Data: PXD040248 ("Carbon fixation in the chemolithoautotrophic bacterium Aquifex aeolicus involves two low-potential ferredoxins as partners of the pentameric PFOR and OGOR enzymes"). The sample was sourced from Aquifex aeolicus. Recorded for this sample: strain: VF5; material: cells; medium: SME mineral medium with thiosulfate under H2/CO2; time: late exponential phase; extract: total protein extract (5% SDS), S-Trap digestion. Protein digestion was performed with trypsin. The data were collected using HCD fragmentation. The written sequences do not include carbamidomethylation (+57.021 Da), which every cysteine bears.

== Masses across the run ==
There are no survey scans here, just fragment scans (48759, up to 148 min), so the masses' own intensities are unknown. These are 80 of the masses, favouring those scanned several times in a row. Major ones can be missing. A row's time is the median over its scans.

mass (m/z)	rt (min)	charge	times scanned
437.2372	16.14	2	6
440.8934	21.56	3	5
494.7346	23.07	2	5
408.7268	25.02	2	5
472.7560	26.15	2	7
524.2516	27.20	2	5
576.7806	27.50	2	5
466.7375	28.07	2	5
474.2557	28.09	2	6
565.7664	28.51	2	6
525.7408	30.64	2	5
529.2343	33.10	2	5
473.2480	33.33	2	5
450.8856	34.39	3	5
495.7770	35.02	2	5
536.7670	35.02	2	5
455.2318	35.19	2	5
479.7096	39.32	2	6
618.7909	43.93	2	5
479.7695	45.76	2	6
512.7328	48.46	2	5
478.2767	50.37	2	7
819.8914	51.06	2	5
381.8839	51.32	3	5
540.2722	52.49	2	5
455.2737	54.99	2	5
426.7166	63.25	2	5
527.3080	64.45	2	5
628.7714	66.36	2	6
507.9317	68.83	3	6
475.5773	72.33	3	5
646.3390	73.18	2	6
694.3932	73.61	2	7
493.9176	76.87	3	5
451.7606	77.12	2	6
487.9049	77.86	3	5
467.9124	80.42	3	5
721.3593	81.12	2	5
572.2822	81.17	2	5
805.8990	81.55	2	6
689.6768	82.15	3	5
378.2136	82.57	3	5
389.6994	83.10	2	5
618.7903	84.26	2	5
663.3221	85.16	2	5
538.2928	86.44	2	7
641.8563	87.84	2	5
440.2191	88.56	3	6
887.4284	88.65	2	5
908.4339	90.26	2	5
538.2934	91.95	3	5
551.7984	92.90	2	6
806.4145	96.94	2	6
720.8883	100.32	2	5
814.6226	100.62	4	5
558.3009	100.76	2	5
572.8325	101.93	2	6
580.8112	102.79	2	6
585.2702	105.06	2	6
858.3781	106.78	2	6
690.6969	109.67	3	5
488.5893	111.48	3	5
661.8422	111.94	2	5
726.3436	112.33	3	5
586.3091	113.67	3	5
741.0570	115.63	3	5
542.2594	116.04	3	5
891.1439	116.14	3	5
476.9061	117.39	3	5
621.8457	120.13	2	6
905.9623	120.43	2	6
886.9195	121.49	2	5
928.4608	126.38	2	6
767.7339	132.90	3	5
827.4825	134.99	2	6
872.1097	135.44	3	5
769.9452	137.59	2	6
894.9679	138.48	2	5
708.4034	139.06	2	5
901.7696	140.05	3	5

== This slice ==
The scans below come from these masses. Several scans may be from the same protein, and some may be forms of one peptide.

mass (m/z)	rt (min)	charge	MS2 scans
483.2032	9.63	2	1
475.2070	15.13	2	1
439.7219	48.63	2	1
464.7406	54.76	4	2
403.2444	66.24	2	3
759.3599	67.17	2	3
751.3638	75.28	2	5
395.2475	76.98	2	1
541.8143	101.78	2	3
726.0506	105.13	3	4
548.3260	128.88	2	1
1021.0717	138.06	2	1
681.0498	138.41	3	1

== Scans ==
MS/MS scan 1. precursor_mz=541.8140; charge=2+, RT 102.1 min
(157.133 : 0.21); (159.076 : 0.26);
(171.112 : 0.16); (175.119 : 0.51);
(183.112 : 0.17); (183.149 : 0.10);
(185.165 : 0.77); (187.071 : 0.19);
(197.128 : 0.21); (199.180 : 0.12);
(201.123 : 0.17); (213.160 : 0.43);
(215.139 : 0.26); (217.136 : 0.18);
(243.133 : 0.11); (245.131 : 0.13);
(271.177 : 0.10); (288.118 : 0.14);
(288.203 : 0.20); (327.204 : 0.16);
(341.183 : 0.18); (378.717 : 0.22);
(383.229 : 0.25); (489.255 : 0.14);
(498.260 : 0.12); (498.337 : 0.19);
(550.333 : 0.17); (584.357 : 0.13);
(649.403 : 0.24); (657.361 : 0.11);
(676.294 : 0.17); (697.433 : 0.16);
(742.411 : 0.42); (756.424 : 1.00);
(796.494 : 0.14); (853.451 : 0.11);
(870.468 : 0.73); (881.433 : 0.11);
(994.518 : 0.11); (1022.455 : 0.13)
Annotated peaks:
y1+: 175.119
y2+: 288.203
y6+: 756.424
y6++: 378.717
y7+: 870.468
b2+: 213.160
b3+: 327.204
y2-NH3+: 271.177
y7-NH3+: 853.451
a2+: 185.165
internal-EI-CO: 215.139
internal-EI: 243.133
Best candidate: VINPEEILR
Confidence: 95%
Protein: Uncharacterized protein aq_1428 (aq_1428, O67421)

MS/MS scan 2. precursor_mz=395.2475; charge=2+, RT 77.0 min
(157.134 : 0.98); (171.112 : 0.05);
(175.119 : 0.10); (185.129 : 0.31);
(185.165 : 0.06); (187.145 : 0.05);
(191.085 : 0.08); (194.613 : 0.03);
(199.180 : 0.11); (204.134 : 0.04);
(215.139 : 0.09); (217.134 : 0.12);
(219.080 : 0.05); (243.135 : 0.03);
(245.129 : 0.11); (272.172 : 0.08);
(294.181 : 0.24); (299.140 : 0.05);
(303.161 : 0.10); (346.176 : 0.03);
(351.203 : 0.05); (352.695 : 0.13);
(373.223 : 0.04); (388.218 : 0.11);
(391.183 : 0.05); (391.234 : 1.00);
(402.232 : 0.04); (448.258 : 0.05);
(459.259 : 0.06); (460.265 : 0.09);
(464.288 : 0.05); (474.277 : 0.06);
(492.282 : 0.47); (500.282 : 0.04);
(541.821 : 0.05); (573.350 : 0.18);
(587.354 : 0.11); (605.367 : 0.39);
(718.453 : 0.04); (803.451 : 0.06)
Annotated peaks:
y2+: 294.181
y3+: 391.234
y4+: 492.282
y5+: 605.367
y6+: 718.453
b2+: 185.129
y3-H2O+: 373.223
y5-H2O+: 587.354
a2+: 157.134
internal-IT-CO: 187.145
internal-IT: 215.139
internal-PF-CO: 217.134
internal-PF: 245.129
internal-TPF: 346.176
internal-ITPF: 459.259
Best candidate: ALITPFK
Confidence: 99%
Protein: 4-hydroxy-tetrahydrodipicolinate synthase (dapA, O67216)

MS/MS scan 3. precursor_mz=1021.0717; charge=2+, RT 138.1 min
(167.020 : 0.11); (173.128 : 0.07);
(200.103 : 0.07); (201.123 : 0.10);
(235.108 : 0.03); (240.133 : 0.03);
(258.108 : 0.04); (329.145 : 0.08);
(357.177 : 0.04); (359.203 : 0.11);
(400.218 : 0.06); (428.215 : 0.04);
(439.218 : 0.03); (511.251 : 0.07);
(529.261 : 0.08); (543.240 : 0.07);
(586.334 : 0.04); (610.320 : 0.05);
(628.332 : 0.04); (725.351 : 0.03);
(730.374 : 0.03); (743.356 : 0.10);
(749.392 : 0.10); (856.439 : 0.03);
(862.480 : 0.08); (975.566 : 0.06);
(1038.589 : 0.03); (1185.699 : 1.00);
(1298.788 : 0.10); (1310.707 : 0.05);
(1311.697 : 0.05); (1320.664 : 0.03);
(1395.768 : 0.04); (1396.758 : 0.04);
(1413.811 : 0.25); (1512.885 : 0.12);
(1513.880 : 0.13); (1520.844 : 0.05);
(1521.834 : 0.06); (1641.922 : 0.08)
Annotated peaks:
y3+: 359.203
y5+: 586.334
y6+: 749.392
y7+: 862.480
y8+: 975.566
y10+: 1185.699
y11+: 1298.788
y12+: 1413.811
y13+: 1512.885
y14+: 1641.922
b2+: 201.123
b4+: 400.218
b5+: 529.261
b6+: 628.332
b7+: 743.356
b8+: 856.439
b5-H2O+: 511.251
b6-H2O+: 610.320
b7-H2O+: 725.351
a2+: 173.128
internal-AQ: 200.103
internal-QE: 258.108
internal-AQE: 329.145
internal-QEV: 357.177
internal-VAQE: 428.215
y13+ iso1: 1513.880
Best candidate: TVAQEVDIPIIIYNIPSR
Confidence: 99%
Protein: 4-hydroxy-tetrahydrodipicolinate synthase (dapA, O67216)

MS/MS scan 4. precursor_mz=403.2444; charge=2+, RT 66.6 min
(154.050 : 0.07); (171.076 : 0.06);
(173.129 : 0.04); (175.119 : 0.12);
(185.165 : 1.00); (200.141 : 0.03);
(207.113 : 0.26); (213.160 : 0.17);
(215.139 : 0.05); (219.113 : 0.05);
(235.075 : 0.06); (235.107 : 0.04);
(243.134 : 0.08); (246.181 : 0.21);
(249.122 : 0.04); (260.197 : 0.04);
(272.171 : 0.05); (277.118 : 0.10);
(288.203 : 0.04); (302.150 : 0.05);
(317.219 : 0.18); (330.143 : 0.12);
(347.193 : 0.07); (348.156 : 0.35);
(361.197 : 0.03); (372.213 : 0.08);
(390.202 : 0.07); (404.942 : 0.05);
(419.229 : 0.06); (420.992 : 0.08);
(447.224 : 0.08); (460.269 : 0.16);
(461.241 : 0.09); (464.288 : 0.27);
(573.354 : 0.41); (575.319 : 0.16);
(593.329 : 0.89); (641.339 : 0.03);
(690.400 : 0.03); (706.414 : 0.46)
Annotated peaks:
y2+: 246.181
y3+: 317.219
y4+: 464.288
y5+: 593.329
y6+: 706.414
b2+: 213.160
y5-H2O+: 575.319
a2+: 185.165
internal-IE-CO: 215.139
internal-FA: 219.113
internal-IE: 243.134
internal-EF-CO: 249.122
internal-EF: 277.118
internal-EFA-H2O: 330.143
internal-EFA: 348.156
internal-IEF: 390.202
internal-EFAV: 447.224
internal-IEFA: 461.241
Best candidate: VIEFAVK
Confidence: 99%
Protein: 4-hydroxy-tetrahydrodipicolinate synthase (dapA, O67216)

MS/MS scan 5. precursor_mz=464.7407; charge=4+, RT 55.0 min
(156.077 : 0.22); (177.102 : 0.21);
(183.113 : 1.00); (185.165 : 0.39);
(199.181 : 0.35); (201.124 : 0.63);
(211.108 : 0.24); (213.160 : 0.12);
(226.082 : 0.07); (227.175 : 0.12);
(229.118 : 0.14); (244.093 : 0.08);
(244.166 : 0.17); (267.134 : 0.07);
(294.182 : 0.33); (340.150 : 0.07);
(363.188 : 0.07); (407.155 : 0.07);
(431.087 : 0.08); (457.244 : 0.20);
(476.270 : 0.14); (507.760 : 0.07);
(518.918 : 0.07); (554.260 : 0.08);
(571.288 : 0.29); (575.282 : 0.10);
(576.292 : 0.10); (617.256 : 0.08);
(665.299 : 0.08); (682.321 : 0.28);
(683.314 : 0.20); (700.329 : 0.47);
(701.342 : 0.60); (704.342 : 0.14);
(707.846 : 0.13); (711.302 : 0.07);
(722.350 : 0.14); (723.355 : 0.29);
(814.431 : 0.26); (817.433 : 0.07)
Annotated peaks:
y1+: 156.077
y9++: 507.760
y14++: 707.846
b2+: 213.160
a2+: 185.165
Best candidate: VIAGTGGNATHEAVHLTAH
Confidence: 60%
Alternative assignments: anything else (prob. 40%)
Protein: 4-hydroxy-tetrahydrodipicolinate synthase (dapA, O67216), if the peptide is right

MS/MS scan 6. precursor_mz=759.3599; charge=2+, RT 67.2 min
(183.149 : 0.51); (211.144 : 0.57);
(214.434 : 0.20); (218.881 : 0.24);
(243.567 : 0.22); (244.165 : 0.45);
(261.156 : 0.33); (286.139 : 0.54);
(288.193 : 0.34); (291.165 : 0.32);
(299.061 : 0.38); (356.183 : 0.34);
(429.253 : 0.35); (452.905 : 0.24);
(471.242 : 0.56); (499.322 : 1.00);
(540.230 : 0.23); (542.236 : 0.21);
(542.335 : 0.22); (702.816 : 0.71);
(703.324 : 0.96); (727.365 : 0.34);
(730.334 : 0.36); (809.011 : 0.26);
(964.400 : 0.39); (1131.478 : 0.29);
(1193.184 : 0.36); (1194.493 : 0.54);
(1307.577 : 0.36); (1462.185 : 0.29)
Annotated peaks:
y2+: 261.156
y6+: 730.334
y8+: 964.400
y10+: 1194.493
y11+: 1307.577
y12++: 702.816
b2+: 211.144
a2+: 183.149
precursor-CH4SO++: 727.365
y12++ iso1: 703.324
Best candidate: LPLTEM(+15.99)SPENENK
Confidence: 99%
Protein: 4-hydroxy-tetrahydrodipicolinate synthase (dapA, O67216)

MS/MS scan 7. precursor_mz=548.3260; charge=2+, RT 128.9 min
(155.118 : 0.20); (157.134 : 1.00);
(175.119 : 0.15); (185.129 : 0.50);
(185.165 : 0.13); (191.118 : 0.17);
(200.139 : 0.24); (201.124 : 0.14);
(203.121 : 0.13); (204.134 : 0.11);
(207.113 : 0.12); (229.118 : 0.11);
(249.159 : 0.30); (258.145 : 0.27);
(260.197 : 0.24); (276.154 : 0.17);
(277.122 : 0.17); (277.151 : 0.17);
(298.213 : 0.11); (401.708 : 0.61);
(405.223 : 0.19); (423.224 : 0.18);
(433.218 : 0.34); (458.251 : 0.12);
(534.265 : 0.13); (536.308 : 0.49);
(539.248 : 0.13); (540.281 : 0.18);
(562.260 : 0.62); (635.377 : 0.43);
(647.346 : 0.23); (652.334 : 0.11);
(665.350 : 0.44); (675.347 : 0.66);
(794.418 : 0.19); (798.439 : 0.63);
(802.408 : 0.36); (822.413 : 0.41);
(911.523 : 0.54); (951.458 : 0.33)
Annotated peaks:
y2+: 260.197
y4+: 536.308
y5+: 635.377
y6+: 798.439
y7+: 911.523
b2+: 185.129
b3+: 298.213
a2+: 157.134
internal-YVFE: 539.248
Best candidate: AIIYVFELK
Confidence: 99%
Protein: Uncharacterized protein aq_1466 (aq_1466, O67446)

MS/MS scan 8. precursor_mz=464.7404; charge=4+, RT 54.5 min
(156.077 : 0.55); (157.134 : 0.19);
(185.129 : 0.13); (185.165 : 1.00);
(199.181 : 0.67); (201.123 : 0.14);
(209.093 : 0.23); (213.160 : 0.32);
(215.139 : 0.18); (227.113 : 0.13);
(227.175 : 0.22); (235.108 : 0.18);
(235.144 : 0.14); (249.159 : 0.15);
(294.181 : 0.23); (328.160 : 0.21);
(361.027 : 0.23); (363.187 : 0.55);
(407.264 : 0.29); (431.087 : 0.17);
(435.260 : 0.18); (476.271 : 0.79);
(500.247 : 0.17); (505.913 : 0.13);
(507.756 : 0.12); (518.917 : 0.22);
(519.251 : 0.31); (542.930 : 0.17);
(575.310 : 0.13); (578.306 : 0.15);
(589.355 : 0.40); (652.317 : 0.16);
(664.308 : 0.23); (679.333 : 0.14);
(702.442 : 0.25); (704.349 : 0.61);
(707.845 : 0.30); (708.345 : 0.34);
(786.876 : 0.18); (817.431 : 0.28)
Annotated peaks:
y1+: 156.077
y2+: 227.113
y3+: 328.160
y5+: 578.306
y9++: 507.756
y13++: 679.333
y14++: 707.845
y15+++: 505.913
y16++: 786.876
b2+: 213.160
b15++: 708.345
a2+: 185.165
Best candidate: VIAGTGGNATHEAVHLTAH
Confidence: 99%
Protein: 4-hydroxy-tetrahydrodipicolinate synthase (dapA, O67216)

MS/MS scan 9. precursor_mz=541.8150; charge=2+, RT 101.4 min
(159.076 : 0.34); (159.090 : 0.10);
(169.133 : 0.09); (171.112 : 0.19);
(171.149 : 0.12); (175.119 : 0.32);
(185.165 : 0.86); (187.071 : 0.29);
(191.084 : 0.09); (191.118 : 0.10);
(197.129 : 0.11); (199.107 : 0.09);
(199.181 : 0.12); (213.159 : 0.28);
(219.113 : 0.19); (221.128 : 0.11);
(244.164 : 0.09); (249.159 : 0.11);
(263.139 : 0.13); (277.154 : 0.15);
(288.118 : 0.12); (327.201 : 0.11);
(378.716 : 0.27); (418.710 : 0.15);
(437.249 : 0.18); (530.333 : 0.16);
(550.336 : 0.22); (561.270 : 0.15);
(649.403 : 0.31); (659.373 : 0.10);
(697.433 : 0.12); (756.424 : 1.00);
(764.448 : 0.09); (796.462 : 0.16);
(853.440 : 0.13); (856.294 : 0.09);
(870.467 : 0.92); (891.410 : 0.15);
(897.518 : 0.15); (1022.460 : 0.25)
Same precursor as scan 1. The peaks in common include scan 1's b2+, b3+, y1+, y6+, y6++ and y7+.
Annotated peaks:
y1+: 175.119
y4+: 530.333
y5+: 659.373
y6+: 756.424
y6++: 378.716
y7+: 870.467
b2+: 213.159
b3+: 327.201
y7-NH3+: 853.440
a2+: 185.165
Best candidate: VINPEEILR
Confidence: 99%
Protein: Uncharacterized protein aq_1428 (aq_1428, O67421)

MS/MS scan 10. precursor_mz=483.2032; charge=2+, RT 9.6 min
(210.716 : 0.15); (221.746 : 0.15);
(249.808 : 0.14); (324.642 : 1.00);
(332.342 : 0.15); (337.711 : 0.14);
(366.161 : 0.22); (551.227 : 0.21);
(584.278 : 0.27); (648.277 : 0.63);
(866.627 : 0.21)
Annotated peaks:
y4+: 551.227
y5+: 648.277
y5++: 324.642
y5-CH4SO+: 584.278
y6-H2O++: 366.161
Best candidate: ESTPNM(+15.99)DR
Confidence: 90%
Protein: 4-hydroxy-tetrahydrodipicolinate synthase (dapA, O67216)

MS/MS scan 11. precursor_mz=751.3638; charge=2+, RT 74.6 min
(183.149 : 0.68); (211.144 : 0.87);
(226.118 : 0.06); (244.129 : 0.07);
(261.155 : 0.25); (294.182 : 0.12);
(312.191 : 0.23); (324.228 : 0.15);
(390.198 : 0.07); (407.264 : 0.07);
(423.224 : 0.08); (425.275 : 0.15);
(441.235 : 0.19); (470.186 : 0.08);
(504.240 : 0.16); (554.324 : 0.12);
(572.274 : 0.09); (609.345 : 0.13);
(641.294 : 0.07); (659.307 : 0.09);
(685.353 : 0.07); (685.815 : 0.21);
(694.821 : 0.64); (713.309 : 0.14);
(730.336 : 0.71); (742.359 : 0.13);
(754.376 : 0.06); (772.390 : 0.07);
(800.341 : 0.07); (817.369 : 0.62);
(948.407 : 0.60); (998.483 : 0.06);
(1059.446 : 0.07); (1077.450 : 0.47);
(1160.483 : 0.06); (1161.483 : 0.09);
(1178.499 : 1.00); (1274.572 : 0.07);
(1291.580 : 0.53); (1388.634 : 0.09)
Compared with scan 6, the neutral mass is about 15.99 Da lighter. Shared peaks include scan 6's b2+, y2+ and y6+. Moved by the same mass, divided by the ion's charge: that scan's y8+ to 948.407, y10+ to 1178.499, y11+ to 1291.580, y12++ to 694.821.
Annotated peaks:
y2+: 261.155
y3+: 390.198
y4+: 504.240
y6+: 730.336
y7+: 817.369
y8+: 948.407
y9+: 1077.450
y10+: 1178.499
y11+: 1291.580
y12+: 1388.634
y12++: 694.821
b2+: 211.144
b3+: 324.228
b4+: 425.275
b6+: 685.353
b7+: 772.390
b9+: 998.483
y2-NH3+: 244.129
y6-NH3+: 713.309
y7-NH3+: 800.341
y9-H2O+: 1059.446
y10-H2O+: 1160.483
y12-H2O++: 685.815
b4-H2O+: 407.264
b7-H2O+: 754.376
a2+: 183.149
precursor-H2O++: 742.359
internal-PLT-H2O: 294.182
internal-PLT: 312.191
internal-PLTE: 441.235
internal-PENE: 470.186
internal-PLTEM: 572.274
internal-PLTEMS: 659.307
y10-H2O+ iso1: 1161.483
Best candidate: LPLTEMSPENENK
Confidence: 99%
Protein: 4-hydroxy-tetrahydrodipicolinate synthase (dapA, O67216)

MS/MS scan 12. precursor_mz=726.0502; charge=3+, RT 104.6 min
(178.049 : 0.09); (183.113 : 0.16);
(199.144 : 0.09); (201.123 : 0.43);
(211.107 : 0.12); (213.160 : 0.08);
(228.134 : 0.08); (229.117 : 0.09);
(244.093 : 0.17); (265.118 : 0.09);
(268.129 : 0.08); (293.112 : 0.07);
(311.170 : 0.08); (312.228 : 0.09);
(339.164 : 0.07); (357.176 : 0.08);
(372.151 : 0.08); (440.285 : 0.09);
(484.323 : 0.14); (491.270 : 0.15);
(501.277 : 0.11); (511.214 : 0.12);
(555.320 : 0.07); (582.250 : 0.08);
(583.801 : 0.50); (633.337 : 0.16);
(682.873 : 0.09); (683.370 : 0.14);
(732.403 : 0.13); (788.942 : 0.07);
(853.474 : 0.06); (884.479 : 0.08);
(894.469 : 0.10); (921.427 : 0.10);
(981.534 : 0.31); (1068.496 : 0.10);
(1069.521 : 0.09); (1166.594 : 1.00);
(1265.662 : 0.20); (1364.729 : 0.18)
Annotated peaks:
y4+: 501.277
y9+: 1166.594
y9++: 583.801
y10+: 1265.662
y10++: 633.337
y11+: 1364.729
y11++: 682.873
y12++: 732.403
y13++: 788.942
b2+: 229.117
b4+: 357.176
b2-H2O+: 211.107
b3-H2O+: 268.129
b4-H2O+: 339.164
b6-H2O+: 511.214
b7-H2O+: 582.250
a2+: 201.123
internal-VV: 199.144
internal-LV: 213.160
internal-VGA: 228.134
internal-GAD: 244.093
internal-LVV: 312.228
y11++ iso1: 683.370
Best candidate: EVGADGALVVVPYYNKPTQR
Confidence: 90%
Protein: 4-hydroxy-tetrahydrodipicolinate synthase (dapA, O67216)

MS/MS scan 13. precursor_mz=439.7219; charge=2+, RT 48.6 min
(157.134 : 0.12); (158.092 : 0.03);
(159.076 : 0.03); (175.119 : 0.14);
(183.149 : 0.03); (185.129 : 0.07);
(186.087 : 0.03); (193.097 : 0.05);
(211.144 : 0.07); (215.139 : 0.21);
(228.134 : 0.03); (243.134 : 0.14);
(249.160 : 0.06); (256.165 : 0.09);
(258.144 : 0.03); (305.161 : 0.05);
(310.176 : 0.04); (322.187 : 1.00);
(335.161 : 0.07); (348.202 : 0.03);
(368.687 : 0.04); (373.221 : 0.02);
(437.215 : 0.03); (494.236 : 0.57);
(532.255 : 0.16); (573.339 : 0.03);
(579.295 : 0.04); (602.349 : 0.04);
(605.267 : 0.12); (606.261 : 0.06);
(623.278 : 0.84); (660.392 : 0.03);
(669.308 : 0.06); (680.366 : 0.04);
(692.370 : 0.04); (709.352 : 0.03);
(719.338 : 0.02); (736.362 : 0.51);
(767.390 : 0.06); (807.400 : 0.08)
Annotated peaks:
y1+: 175.119
y2+: 322.187
y3+: 437.215
y4+: 494.236
y5+: 623.278
y6+: 736.362
y6++: 368.687
y7+: 807.400
b3+: 256.165
y1-NH3+: 158.092
y2-NH3+: 305.161
y5-H2O+: 605.267
y6-NH3+: 719.338
internal-AL-CO: 157.134
internal-AL: 185.129
internal-LE-CO: 215.139
internal-LE: 243.134
Best candidate: AALEGDFR
Confidence: 99%
Protein: 4-hydroxy-tetrahydrodipicolinate synthase (dapA, O67216)

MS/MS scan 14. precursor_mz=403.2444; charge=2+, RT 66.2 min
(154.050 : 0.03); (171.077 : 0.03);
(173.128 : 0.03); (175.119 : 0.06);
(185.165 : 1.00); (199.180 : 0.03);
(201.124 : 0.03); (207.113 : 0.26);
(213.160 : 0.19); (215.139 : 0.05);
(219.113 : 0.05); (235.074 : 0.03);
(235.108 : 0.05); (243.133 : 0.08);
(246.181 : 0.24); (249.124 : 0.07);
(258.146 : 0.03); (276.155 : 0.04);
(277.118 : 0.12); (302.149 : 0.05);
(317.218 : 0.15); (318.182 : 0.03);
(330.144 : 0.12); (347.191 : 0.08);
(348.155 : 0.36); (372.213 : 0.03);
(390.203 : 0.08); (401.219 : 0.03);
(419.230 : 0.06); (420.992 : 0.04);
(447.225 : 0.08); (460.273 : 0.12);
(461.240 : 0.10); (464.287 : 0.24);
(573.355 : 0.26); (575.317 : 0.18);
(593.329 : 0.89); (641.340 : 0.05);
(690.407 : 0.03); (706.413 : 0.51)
Same precursor as scan 4 and at about the same time. The peaks in common include that scan's b2+, y2+, y3+, y4+, y5+ and y6+.
Annotated peaks:
y2+: 246.181
y3+: 317.218
y4+: 464.287
y5+: 593.329
y6+: 706.413
b2+: 213.160
y5-H2O+: 575.317
a2+: 185.165
internal-IE-CO: 215.139
internal-FA: 219.113
internal-IE: 243.133
internal-EF-CO: 249.124
internal-EF: 277.118
internal-FAV: 318.182
internal-EFA-H2O: 330.144
internal-EFA: 348.155
internal-IEF: 390.203
internal-EFAV: 447.225
internal-IEFA: 461.240
Best candidate: VIEFAVK
Confidence: 99%
Protein: 4-hydroxy-tetrahydrodipicolinate synthase (dapA, O67216)

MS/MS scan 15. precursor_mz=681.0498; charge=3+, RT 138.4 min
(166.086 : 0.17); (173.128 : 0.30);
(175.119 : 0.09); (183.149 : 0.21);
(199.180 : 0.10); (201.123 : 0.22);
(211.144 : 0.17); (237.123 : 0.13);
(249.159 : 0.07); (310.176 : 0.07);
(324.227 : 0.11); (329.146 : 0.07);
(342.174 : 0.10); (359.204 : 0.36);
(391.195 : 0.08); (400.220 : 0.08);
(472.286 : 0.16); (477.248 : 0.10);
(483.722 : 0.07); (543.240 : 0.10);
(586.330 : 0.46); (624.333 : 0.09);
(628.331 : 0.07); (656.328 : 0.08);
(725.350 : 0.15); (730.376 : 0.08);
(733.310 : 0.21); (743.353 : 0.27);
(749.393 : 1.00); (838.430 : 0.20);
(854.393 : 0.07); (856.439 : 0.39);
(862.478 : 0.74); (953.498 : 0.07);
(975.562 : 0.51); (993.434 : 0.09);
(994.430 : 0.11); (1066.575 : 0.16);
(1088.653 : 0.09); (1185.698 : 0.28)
The same neutral mass as scan 3, at another charge and at about the same time. Shared peaks include that scan's b7+, b8+, y3+, y5+, y6+, y7+, y8+ and y10+.
Annotated peaks:
y1+: 175.119
y3+: 359.204
y4+: 472.286
y5+: 586.330
y6+: 749.393
y7+: 862.478
y8+: 975.562
y9+: 1088.653
y10+: 1185.698
b2+: 201.123
b4+: 400.220
b6+: 628.331
b7+: 743.353
b8+: 856.439
b9+: 953.498
b10+: 1066.575
y3-NH3+: 342.174
b7-H2O+: 725.350
b8-H2O+: 838.430
a2+: 173.128
internal-IP-CO: 183.149
internal-IP: 211.144
internal-IPI: 324.227
internal-AQE: 329.146
internal-IYN: 391.195
Best candidate: TVAQEVDIPIIIYNIPSR
Confidence: 99%
Protein: 4-hydroxy-tetrahydrodipicolinate synthase (dapA, O67216)

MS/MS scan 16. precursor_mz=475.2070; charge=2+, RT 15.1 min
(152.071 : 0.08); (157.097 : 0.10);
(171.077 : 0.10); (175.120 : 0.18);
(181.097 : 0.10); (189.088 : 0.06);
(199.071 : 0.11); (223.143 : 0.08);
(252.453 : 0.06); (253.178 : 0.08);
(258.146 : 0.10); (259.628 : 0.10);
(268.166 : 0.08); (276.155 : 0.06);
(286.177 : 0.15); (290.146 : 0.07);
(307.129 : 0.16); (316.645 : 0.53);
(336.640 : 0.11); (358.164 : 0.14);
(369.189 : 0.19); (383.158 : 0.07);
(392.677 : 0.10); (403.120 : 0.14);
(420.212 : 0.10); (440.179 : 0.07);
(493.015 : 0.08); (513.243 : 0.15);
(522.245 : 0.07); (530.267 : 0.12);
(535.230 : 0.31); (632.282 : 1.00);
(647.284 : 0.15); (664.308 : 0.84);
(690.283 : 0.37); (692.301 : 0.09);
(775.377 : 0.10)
Relative to scan 10, this peptide measures about 15.99 Da lighter. Shifted by that mass, divided by the ion's charge: scan 10's y4+ to 535.230, y5+ to 632.282, y5++ to 316.645.
Annotated peaks:
y1+: 175.120
y2+: 290.146
y4+: 535.230
y5+: 632.282
y5++: 316.645
y6-H2O++: 358.164
b2-H2O+: 199.071
a2+: 189.088
Best candidate: ESTPNMDR
Confidence: 95%
Protein: 4-hydroxy-tetrahydrodipicolinate synthase (dapA, O67216)

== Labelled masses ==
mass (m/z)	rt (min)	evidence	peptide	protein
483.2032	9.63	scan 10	ESTPNM(+15.99)DR	dapA
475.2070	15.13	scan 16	ESTPNMDR	dapA
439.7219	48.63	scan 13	AALEGDFR	dapA
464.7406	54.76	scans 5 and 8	VIAGTGGNATHEAVHLTAH	dapA
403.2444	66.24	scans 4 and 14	VIEFAVK	dapA
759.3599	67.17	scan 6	LPLTEM(+15.99)SPENENK	dapA
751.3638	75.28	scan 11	LPLTEMSPENENK	dapA
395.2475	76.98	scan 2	ALITPFK	dapA
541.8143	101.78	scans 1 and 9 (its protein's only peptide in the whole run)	VINPEEILR	aq_1428 (rests on one peptide)
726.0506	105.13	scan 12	EVGADGALVVVPYYNKPTQR	dapA
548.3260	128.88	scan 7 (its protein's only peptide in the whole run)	AIIYVFELK	aq_1466 (rests on one peptide)
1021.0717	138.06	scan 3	TVAQEVDIPIIIYNIPSR	dapA
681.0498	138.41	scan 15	TVAQEVDIPIIIYNIPSR	dapA

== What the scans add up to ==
- Scans 2, 3, 4, 6, 8, 10, 11, 12, 13, 14, 15 and 16: 8 peptides of 4-hydroxy-tetrahydrodipicolinate synthase (dapA, O67216). These scans cover residues 8-14, 58-64, 72-90, 93-112, 120-137, 162-169, 220-227 and 268-280 of its 294 residues. Scan 5 may belong here too.